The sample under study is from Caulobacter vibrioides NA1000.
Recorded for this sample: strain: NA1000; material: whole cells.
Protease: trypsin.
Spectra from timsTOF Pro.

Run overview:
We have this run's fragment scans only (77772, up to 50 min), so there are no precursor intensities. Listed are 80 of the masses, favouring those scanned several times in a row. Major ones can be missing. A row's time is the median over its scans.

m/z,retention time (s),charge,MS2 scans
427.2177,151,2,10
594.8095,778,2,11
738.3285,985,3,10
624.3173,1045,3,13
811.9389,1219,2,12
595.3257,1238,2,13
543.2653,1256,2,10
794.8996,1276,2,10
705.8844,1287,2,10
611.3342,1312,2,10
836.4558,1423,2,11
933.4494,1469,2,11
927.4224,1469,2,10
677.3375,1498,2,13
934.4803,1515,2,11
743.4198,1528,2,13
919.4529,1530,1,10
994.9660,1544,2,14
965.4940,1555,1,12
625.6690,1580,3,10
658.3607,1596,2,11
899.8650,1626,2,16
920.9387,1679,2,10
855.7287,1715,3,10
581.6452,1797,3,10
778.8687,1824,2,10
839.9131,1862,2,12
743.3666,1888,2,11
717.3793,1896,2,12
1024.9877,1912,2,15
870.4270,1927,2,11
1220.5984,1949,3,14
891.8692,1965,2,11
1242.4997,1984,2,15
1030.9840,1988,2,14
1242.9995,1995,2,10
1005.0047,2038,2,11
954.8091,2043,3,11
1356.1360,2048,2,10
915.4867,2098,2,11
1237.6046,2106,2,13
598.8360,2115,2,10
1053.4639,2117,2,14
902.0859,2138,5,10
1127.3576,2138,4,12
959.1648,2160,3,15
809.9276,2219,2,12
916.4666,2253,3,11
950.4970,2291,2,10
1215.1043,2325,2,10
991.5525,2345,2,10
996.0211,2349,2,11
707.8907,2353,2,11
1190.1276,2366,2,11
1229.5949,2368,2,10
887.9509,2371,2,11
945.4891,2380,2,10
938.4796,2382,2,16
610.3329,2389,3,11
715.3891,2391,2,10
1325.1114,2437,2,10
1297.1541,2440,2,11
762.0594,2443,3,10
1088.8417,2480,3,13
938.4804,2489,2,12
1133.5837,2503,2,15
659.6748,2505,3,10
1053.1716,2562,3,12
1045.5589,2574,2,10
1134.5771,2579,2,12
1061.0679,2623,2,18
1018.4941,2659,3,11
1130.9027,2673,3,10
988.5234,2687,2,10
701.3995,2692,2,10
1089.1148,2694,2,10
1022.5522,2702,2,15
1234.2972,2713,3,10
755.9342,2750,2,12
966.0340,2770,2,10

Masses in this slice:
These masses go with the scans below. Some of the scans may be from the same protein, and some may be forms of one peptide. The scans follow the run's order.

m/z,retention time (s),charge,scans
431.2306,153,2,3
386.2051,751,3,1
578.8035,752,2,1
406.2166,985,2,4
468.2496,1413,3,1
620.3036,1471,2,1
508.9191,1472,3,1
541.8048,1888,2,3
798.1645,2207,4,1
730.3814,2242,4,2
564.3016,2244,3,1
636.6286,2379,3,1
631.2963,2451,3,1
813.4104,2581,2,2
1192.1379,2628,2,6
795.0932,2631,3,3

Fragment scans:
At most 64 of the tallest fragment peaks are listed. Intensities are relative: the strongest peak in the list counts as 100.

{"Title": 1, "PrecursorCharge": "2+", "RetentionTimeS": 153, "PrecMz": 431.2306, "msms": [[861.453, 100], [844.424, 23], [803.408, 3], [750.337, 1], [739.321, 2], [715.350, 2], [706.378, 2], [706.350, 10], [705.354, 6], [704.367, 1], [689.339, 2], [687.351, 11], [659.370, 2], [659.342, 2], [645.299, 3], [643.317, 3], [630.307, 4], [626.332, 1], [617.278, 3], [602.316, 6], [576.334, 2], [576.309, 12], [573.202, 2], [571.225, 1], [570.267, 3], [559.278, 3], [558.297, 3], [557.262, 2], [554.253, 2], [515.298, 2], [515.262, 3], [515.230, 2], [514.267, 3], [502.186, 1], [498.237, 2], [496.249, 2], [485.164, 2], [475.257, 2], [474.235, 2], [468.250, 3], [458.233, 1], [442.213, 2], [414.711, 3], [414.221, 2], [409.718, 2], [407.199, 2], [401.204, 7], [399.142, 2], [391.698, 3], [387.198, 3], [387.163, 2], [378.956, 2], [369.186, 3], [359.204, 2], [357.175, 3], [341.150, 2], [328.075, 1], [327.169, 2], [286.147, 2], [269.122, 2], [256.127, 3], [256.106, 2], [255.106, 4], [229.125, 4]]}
Ion assignments: 475.257 (y5), 576.309 (y6), 705.354 (y7), 286.147 (b2), 387.198 (b3), 458.233 (b4), 559.278 (b5), 687.351 (b7), 558.297 (y6-H2O), 269.122 (b2-NH3), 369.186 (b3-H2O), 359.204 (a3), 659.342 (a7), 861.453 (precursor)
Peptide candidates: {"RETATAGR": 0.99}
Source protein: Endolytic murein transglycosylase (mltG, A0A0H3C7B6)

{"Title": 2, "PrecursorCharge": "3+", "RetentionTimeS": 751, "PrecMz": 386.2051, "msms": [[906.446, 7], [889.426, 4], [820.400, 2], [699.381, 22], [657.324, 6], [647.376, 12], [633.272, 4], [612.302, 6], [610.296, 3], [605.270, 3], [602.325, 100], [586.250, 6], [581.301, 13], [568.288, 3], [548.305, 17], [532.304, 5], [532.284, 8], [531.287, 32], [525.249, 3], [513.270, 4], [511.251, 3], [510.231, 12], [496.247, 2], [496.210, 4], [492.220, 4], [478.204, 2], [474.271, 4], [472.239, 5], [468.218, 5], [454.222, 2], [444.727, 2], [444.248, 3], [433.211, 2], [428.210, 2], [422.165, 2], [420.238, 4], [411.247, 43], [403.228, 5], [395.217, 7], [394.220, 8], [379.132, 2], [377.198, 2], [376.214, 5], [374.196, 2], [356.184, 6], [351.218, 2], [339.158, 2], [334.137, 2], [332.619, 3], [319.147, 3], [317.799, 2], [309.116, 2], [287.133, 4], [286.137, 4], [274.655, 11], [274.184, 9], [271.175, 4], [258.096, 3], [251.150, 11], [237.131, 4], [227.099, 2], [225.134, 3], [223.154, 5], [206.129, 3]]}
Ion assignments: 274.184 (y2), 411.247 (y3), 206.129 (y3++), 548.305 (y4), 274.655 (y4++), 647.376 (y5), 906.446 (y8), 251.150 (b2), 510.231 (b5), 394.220 (y3-NH3), 531.287 (y4-NH3), 889.426 (y8-NH3), 444.727 (y8-H2O++), 377.198 (b4-H2O), 492.220 (b5-H2O), 433.211 (b8-H2O++), 223.154 (a2), 374.196 (internal-VHH)
Peptide candidates: {"HLSGDVHHVR": 0.99}
Source protein: phosphoenolpyruvate--protein phosphotransferase (ptsP, A0A0H3C823)

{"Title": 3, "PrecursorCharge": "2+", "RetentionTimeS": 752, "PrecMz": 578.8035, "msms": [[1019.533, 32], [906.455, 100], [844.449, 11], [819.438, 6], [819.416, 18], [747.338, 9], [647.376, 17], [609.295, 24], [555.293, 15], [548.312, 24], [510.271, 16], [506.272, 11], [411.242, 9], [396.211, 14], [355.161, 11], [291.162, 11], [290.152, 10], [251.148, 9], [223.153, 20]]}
Same neutral mass as scan 2, at another charge and at about the same time. Recurring here: that scan's b2, y3, y4, y5 and y8.
Ion assignments: 411.242 (y3), 548.312 (y4), 647.376 (y5), 819.416 (y7), 906.455 (y8), 1019.533 (y9), 510.271 (y9++), 251.148 (b2), 609.295 (b6), 223.153 (a2)
Peptide candidates: {"HLSGDVHHVR": 0.99}
Source protein: phosphoenolpyruvate--protein phosphotransferase (ptsP, A0A0H3C823)

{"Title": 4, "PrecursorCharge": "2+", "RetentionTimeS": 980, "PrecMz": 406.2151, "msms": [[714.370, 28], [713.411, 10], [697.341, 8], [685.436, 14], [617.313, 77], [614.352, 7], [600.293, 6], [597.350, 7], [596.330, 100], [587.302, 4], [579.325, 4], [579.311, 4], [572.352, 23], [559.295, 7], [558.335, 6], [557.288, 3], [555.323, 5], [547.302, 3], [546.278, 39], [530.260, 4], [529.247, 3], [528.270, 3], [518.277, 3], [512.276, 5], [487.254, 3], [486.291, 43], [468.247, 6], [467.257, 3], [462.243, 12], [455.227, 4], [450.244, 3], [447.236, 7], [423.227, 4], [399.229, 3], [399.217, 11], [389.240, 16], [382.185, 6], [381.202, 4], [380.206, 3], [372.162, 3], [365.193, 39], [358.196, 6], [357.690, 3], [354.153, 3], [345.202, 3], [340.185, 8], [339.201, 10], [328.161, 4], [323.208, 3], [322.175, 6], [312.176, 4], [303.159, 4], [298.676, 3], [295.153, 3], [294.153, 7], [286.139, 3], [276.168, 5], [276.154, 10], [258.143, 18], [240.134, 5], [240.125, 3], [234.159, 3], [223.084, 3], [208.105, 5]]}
Ion assignments: 447.236 (y4), 518.277 (y5), 294.153 (b3), 365.193 (b4), 462.243 (b5), 559.295 (b6)
Peptide candidates: {"HGVAPPHP": 0.90}
Source protein: DUF3088 domain-containing protein (CCNA_00344, A0A0H3C5N4)

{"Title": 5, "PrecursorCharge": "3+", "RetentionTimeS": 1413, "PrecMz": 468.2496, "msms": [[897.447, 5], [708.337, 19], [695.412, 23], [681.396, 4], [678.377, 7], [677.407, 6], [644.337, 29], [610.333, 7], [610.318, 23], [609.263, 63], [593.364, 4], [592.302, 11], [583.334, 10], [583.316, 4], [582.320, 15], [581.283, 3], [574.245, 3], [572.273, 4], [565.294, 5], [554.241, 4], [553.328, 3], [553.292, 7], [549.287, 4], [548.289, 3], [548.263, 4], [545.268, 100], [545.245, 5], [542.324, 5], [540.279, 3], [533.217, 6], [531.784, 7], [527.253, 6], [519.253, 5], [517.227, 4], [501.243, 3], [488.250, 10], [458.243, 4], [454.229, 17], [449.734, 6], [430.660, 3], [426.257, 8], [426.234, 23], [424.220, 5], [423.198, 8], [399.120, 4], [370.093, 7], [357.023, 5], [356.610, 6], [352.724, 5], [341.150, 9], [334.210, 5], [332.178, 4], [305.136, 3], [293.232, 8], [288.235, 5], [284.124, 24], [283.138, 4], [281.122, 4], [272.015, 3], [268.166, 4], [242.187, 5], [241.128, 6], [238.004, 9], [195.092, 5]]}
Ion assignments: 423.198 (y3), 609.263 (y5), 305.136 (y5++), 708.337 (y6), 581.283 (y11++), 242.187 (b2), 582.320 (b6), 695.412 (b7), 426.257 (b9++), 488.250 (y4-CH4SO), 545.268 (y5-CH4SO), 644.337 (y6-CH4SO), 549.287 (y11-CH4SO++), 572.273 (y11-H2O++), 565.294 (b6-NH3), 677.407 (b7-H2O), 678.377 (b7-NH3), 284.124 (internal-PGE), 454.229 (internal-PGEGL)
Peptide candidates: {"LKPGEGLVGETM(+15.99)R": 0.99}
Source protein: phosphoenolpyruvate--protein phosphotransferase (ptsP, A0A0H3C823)

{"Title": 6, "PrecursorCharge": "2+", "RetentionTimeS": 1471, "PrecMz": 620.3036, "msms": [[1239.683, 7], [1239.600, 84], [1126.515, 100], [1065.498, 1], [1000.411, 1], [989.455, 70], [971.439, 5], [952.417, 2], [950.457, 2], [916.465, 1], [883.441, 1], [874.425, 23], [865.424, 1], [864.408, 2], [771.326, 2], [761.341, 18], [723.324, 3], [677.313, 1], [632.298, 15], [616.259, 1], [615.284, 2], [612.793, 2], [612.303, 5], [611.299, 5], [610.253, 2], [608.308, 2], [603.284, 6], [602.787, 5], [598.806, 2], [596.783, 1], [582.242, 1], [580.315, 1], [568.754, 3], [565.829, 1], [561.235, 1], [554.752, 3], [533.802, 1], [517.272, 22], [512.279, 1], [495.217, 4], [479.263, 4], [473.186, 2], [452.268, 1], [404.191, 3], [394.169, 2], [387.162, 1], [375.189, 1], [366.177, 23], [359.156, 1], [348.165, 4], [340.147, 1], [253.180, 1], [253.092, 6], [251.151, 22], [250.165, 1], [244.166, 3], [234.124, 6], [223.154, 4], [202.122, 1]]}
Ion assignments: 404.191 (y3), 517.272 (y4), 632.298 (y5), 761.341 (y6), 874.425 (y7), 989.455 (y8), 1126.515 (y9), 251.151 (b2), 366.177 (b3), 479.263 (b4), 608.308 (b5), 723.324 (b6), 950.457 (b8), 1065.498 (b9), 387.162 (y3-NH3), 971.439 (y8-H2O), 554.752 (y9-H2O++), 348.165 (b3-H2O), 223.154 (a2), 611.299 (precursor-H2O++), 1239.600 (precursor), 253.092 (internal-HD), 473.186 (internal-DLED), 495.217 (internal-HDLE)
Peptide candidates: {"LHDLEDLNDR": 0.99}
Source protein: phosphoenolpyruvate--protein phosphotransferase (ptsP, A0A0H3C823)

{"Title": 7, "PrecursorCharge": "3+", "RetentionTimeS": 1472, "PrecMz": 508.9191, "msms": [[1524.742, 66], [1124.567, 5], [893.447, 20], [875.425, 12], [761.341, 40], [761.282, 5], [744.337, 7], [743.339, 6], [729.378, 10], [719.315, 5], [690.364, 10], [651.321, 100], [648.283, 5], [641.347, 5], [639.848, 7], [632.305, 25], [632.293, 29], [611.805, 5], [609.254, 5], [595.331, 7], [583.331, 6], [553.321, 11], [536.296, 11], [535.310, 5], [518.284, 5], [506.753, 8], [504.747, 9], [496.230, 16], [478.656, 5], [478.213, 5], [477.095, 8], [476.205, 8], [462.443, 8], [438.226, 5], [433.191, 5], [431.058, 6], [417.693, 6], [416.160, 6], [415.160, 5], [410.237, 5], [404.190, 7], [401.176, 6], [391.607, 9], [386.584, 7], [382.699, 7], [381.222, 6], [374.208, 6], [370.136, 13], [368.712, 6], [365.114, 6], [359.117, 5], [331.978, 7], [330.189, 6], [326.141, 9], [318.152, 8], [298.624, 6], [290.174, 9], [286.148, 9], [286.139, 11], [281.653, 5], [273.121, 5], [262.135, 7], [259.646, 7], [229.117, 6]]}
Relative to scan 6, the neutral mass is about 285.14 Da heavier. Recurring here: that scan's y3, y5 and y6. Shifted by that mass: scan 6's b2 to 536.296 (b4 here), b3 to 651.321 (b5 here), b5 to 893.447 (b7 here).
Ion assignments: 404.190 (y3), 632.305 (y5), 761.341 (y6), 286.148 (b2), 536.296 (b4), 651.321 (b5), 382.699 (b6++), 893.447 (b7), 504.747 (b8++), 273.121 (y2-NH3), 743.339 (y6-H2O), 381.222 (b3-H2O), 518.284 (b4-H2O), 259.646 (b4-H2O++), 875.425 (b7-H2O), 438.226 (b7-H2O++), 496.230 (b8-NH3++), 1524.742 (precursor), 229.117 (internal-DL)
Peptide candidates: {"ERLHDLEDLNDR": 0.99}
Source protein: phosphoenolpyruvate--protein phosphotransferase (ptsP, A0A0H3C823)

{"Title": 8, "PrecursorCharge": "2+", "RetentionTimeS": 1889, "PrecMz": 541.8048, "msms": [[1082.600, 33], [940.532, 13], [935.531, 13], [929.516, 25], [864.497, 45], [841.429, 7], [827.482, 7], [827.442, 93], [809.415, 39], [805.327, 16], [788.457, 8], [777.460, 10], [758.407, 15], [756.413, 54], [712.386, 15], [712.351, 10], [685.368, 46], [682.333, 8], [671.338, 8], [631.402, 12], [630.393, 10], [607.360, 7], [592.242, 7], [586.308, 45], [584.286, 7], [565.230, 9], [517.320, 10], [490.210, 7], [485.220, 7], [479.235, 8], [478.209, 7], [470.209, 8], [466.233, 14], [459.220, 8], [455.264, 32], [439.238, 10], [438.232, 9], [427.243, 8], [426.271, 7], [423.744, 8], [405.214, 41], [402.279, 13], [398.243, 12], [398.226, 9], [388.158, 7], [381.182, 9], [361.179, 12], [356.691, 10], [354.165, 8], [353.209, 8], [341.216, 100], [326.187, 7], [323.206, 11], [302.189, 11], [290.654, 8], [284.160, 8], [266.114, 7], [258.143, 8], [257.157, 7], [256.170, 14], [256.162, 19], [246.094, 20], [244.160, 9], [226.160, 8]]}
Ion assignments: 341.216 (y3), 455.264 (y4), 586.308 (y5), 685.368 (y6), 756.413 (y7), 827.442 (y8), 940.532 (y9), 256.162 (b3), 398.243 (b5), 323.206 (y3-H2O), 438.232 (y4-NH3), 1082.600 (precursor)
Peptide candidates: {"AALAAVMNPPK": 0.99}
Source protein: Endolytic murein transglycosylase (mltG, A0A0H3C7B6)
Looks chimeric with: FASFIDKVR [z=2] - 630.393 (y5), 777.460 (y6), 864.497 (y7), 935.531 (y8)

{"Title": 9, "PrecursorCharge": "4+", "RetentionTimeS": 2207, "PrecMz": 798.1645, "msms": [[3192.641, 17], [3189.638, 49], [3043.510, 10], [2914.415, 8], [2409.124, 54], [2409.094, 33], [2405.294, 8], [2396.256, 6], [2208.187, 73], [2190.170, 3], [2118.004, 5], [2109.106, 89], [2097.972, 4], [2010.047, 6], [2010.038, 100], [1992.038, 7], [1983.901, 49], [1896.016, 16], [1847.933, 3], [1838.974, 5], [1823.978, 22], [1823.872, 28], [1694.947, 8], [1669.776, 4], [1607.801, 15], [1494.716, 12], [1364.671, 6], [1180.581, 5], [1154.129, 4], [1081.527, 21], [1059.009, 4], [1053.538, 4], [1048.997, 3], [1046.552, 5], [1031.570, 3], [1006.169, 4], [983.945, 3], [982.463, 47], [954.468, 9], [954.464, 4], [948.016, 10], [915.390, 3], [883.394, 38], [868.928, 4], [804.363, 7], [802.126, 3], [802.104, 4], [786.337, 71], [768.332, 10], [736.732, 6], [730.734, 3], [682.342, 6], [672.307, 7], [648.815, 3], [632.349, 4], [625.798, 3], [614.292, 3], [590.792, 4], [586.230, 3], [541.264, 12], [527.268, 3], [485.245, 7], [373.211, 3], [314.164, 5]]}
Ion assignments: 1694.947 (y14), 1823.978 (y15), 948.016 (y16++), 632.349 (y16+++), 2010.038 (y17), 2109.106 (y18), 2208.187 (y19), 736.732 (y19+++), 1154.129 (y20++), 802.104 (y21+++), 485.245 (b4), 614.292 (b5), 786.337 (b7), 883.394 (b8), 982.463 (b9), 1081.527 (b10), 541.264 (b10++), 1180.581 (b11), 590.792 (b11++), 3043.510 (b27), 1992.038 (y17-H2O), 1046.552 (y18-NH3++), 2190.170 (y19-H2O), 768.332 (b7-H2O), 954.464 (a9), 1053.538 (a10), 3189.638 (precursor)
Peptide candidates: {"DRVNEGDPVVVDAETQEAWLRPRPDVVK": 0.90}
Source protein: phosphoenolpyruvate--protein phosphotransferase (ptsP, A0A0H3C823)

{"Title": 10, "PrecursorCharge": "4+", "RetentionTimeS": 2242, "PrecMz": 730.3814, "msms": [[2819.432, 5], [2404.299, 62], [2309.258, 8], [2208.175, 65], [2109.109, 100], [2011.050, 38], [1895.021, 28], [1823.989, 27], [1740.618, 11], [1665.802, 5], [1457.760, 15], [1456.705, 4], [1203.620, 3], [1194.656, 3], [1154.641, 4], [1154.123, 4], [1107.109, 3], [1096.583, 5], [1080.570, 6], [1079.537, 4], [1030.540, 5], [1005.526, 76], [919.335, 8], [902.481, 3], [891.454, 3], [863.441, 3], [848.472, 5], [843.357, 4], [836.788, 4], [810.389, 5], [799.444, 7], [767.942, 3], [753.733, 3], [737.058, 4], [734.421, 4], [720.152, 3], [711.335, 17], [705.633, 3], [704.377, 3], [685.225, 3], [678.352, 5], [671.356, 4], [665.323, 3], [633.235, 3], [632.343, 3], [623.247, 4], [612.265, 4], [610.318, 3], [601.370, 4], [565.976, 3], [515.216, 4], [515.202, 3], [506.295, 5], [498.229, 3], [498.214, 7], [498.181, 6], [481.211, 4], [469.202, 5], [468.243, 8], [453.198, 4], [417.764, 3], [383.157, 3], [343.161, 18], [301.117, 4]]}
Against scan 9, this peptide measures about 271.13 Da lighter. Shared peaks include scan 9's y15, y16+++, y18, y19 and y20++. Moved by the same mass: that scan's b5 to 343.161 (b3 here), b7 to 515.216 (b5 here), b8 to 612.265 (b6 here), b9 to 711.335 (b7 here), b10 to 810.389 (b8 here).
Ion assignments: 1823.989 (y15), 1895.021 (y16), 632.343 (y16+++), 1005.526 (y17++), 2109.109 (y18), 2208.175 (y19), 1154.123 (y20++), 2404.299 (y21), 902.481 (y24+++), 2819.432 (y25), 343.161 (b3), 515.216 (b5), 612.265 (b6), 711.335 (b7), 810.389 (b8), 383.157 (b4-NH3), 498.181 (b5-NH3), 891.454 (b9-H2O)
Peptide candidates: {"VNEGDPVVVDAETQEAWLRPRPDVVK": 0.90}
Source protein: phosphoenolpyruvate--protein phosphotransferase (ptsP, A0A0H3C823)

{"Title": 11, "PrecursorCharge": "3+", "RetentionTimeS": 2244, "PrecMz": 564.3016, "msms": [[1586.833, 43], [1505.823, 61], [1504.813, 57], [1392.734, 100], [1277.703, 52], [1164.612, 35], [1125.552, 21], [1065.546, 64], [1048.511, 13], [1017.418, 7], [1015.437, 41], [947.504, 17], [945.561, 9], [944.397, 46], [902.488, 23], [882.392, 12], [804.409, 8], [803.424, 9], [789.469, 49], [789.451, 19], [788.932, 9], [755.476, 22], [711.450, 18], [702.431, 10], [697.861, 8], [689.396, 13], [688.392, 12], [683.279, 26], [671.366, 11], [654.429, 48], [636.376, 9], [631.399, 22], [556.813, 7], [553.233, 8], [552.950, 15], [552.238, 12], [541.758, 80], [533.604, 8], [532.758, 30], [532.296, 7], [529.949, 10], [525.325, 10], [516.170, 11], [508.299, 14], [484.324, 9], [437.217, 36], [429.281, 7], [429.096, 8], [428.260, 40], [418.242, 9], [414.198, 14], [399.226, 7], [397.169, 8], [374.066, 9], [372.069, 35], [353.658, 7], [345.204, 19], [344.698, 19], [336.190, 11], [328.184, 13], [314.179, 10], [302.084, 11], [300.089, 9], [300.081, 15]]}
Ion assignments: 525.325 (y4), 688.392 (y5), 344.698 (y5++), 803.424 (y6), 902.488 (y7), 1065.546 (y8), 1164.612 (y9), 1277.703 (y10), 1392.734 (y11), 1505.823 (y12), 788.932 (y13++), 414.198 (b4), 508.299 (y4-NH3), 671.366 (y5-NH3), 336.190 (y5-NH3++), 1048.511 (y8-NH3), 397.169 (b4-NH3)
Peptide candidates: {"NALDIVYVDYPRPR": 0.99}
Source protein: DUF3088 domain-containing protein (CCNA_00344, A0A0H3C5N4)

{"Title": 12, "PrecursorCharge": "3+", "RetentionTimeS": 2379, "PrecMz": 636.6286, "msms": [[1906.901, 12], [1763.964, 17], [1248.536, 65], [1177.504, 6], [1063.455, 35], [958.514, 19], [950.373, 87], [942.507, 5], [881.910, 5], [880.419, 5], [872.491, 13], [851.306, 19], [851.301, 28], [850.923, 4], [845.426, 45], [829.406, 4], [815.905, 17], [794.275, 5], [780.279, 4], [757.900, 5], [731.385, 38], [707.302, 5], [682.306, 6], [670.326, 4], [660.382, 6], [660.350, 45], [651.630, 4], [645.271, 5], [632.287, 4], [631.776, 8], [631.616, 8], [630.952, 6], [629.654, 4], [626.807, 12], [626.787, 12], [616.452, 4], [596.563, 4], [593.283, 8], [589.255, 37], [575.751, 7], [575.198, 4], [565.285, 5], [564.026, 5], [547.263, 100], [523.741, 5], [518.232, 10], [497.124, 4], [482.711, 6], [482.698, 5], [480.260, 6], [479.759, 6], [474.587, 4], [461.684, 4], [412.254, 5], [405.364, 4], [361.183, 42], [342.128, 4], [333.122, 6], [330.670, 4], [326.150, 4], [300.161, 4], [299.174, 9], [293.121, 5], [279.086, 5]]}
Ion assignments: 361.183 (y3), 547.263 (y4), 660.350 (y5), 731.385 (y6), 845.426 (y7), 958.514 (y8), 479.759 (y8++), 757.900 (y13++), 279.086 (b2), 333.122 (b5++), 780.279 (b6), 851.301 (b7), 950.373 (b8), 1063.455 (b9), 1177.504 (b10), 589.255 (b10++), 1248.536 (b11), 880.419 (y15-NH3++), 630.952 (precursor-NH3+++), 299.174 (internal-LNA), 412.254 (internal-LNAL), 480.260 (y8++ M+1)
Peptide candidates: {"MM(+15.99)DDRDAVLNALWADR": 0.60, "M(+15.99)MDDRDAVLNALWADR": 0.40}
Source protein: Endolytic murein transglycosylase (mltG, A0A0H3C7B6)

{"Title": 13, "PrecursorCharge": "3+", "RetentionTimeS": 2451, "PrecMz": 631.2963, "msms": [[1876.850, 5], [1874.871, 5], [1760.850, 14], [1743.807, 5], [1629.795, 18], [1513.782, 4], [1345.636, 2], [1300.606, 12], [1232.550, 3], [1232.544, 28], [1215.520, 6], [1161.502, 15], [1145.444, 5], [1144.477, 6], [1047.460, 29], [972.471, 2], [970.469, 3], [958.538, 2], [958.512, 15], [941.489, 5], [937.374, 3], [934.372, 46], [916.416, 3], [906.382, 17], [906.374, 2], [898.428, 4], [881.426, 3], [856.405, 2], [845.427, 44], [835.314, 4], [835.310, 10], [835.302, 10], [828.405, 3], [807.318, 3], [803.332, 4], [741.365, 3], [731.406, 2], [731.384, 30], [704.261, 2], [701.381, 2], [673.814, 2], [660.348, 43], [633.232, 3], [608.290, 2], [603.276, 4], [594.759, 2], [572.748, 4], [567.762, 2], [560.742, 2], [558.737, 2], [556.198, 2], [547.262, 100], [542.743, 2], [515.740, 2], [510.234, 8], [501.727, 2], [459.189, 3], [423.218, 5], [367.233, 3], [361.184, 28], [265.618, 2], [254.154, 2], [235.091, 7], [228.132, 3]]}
Ion assignments: 361.184 (y3), 547.262 (y4), 660.348 (y5), 731.384 (y6), 845.427 (y7), 423.218 (y7++), 958.512 (y8), 1629.795 (y14), 1760.850 (y15), 835.310 (b7), 934.372 (b8), 1047.460 (b9), 1161.502 (b10), 1232.544 (b11), 1345.636 (b12), 265.618 (y4-NH3++), 828.405 (y7-NH3), 941.489 (y8-NH3), 1743.807 (y15-NH3), 1144.477 (b10-NH3), 572.748 (b10-NH3++), 1215.520 (b11-NH3), 235.091 (a2), 807.318 (a7), 906.382 (a8)
Peptide candidates: {"MMDDRDAVLNALWADR": 0.99}
Source protein: Endolytic murein transglycosylase (mltG, A0A0H3C7B6)

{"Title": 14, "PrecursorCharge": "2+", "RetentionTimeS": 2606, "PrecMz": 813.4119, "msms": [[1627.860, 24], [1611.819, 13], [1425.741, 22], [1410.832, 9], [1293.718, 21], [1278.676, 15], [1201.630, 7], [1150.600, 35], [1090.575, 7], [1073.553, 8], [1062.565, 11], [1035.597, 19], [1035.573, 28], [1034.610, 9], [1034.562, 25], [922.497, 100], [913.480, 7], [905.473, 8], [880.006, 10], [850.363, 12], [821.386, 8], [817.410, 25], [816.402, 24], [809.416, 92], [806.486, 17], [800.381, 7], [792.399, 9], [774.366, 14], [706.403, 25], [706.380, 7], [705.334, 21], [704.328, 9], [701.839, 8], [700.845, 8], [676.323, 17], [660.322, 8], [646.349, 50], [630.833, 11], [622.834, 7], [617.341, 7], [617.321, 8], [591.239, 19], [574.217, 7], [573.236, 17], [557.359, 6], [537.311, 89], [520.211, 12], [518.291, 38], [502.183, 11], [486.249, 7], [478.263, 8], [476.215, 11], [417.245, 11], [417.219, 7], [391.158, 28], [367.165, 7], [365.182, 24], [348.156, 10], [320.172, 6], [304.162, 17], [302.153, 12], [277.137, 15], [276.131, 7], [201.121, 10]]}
Ion assignments: 304.162 (y2), 417.245 (y3), 518.291 (y4), 646.349 (y5), 809.416 (y6), 922.497 (y7), 1035.573 (y8), 1150.600 (y9), 1278.676 (y10), 1425.741 (y11), 348.156 (b3), 476.215 (b4), 591.239 (b5), 704.328 (b6), 817.410 (b7), 792.399 (y6-NH3), 905.473 (y7-NH3), 630.833 (y10-H2O++), 573.236 (b5-H2O), 574.217 (b5-NH3), 800.381 (b7-NH3)
Peptide candidates: {"AEFQDLLYQTIER": 0.99}
Source protein: Flagellar basal-body rod protein FlgG (flgG, Q06172)

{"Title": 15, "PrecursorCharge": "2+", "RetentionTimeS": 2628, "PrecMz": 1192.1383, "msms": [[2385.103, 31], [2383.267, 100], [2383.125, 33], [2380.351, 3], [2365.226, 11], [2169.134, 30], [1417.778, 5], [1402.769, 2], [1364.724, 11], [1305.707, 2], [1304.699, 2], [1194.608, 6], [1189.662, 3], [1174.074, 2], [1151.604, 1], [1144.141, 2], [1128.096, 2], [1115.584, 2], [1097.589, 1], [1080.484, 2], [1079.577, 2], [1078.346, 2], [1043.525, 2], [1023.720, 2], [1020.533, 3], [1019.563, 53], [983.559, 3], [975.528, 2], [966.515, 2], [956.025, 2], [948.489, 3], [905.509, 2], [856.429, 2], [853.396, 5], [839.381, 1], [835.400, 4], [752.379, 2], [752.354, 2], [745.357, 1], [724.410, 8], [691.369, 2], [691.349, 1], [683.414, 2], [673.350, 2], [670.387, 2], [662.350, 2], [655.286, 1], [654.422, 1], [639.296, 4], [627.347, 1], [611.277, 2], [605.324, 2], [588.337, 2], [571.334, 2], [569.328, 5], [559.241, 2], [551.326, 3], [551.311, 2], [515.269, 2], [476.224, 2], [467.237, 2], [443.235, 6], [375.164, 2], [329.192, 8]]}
Ion assignments: 329.192 (y3), 443.235 (y4), 627.347 (y6), 724.410 (y7), 1019.563 (y10), 1189.662 (y12), 1304.699 (y13), 1417.778 (y14), 2169.134 (y20), 853.396 (b7), 1079.577 (b9), 1194.608 (b10), 1364.724 (b12), 835.400 (b7-H2O), 948.489 (b8-H2O), 2383.267 (precursor), 375.164 (internal-PYN), 1305.707 (y13 M+1)
Peptide candidates: {"LTPYNTYLIDGLPPTPIANPGR": 0.90}
Source protein: Endolytic murein transglycosylase (mltG, A0A0H3C7B6)

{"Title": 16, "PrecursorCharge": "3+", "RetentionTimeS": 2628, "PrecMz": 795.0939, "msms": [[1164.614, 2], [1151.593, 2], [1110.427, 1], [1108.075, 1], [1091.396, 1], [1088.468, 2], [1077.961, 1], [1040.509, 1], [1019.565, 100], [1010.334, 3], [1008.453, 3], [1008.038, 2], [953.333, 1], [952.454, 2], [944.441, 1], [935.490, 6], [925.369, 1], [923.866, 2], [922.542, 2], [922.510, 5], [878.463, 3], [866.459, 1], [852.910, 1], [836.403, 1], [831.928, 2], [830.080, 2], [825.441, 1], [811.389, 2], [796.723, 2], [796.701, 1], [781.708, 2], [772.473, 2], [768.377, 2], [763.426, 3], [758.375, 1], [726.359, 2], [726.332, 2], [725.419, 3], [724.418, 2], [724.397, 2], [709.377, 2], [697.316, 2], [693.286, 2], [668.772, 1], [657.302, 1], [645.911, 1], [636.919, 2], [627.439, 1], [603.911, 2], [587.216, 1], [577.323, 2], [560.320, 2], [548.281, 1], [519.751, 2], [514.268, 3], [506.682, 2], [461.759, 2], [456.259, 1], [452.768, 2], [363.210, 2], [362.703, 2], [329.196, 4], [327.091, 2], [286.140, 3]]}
Same neutral mass as scan 15, in a different charge state and at about the same time. Shared peaks include that scan's y3, y7 and y10.
Ion assignments: 329.196 (y3), 514.268 (y5), 724.418 (y7), 362.703 (y7++), 825.441 (y8), 922.510 (y9), 461.759 (y9++), 1019.565 (y10), 286.140 (internal-IDG)
Peptide candidates: {"LTPYNTYLIDGLPPTPIANPGR": 0.90}
Source protein: Endolytic murein transglycosylase (mltG, A0A0H3C7B6)

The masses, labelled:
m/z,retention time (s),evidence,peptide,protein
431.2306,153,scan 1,RETATAGR,mltG
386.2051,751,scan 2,HLSGDVHHVR,ptsP
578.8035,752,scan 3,HLSGDVHHVR,ptsP
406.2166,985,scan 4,HGVAPPHP,DUF3088 domain-containing protein (A0A0H3C5N4)
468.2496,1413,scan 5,LKPGEGLVGETM(+15.99)R,ptsP
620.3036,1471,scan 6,LHDLEDLNDR,ptsP
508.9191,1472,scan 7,ERLHDLEDLNDR,ptsP
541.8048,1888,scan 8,AALAAVMNPPK,mltG
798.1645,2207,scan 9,DRVNEGDPVVVDAETQEAWLRPRPDVVK,ptsP
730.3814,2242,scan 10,VNEGDPVVVDAETQEAWLRPRPDVVK,ptsP
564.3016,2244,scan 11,NALDIVYVDYPRPR,DUF3088 domain-containing protein (A0A0H3C5N4)
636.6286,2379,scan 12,MM(+15.99)DDRDAVLNALWADR (site uncertain),mltG
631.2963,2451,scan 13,MMDDRDAVLNALWADR,mltG
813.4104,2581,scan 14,AEFQDLLYQTIER,flgG
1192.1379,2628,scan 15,LTPYNTYLIDGLPPTPIANPGR,mltG
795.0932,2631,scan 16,LTPYNTYLIDGLPPTPIANPGR,mltG

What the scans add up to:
- Scans 1, 8, 12, 13, 15 and 16: 4 peptides of Endolytic murein transglycosylase (mltG, A0A0H3C7B6). These scans cover residues 19-26, 192-207 and 281-313 of its 366 residues.
- Scans 2, 3, 5, 6, 7, 9 and 10: 6 peptides of phosphoenolpyruvate--protein phosphotransferase (ptsP, A0A0H3C823). These scans cover residues 77-89, 305-316, 320-329 and 389-416 of its 754 residues.
- Scans 4 and 11: 2 peptides of DUF3088 domain-containing protein (CCNA_00344, A0A0H3C5N4). These scans cover residues 40-53 and 108-115 of its 115 residues.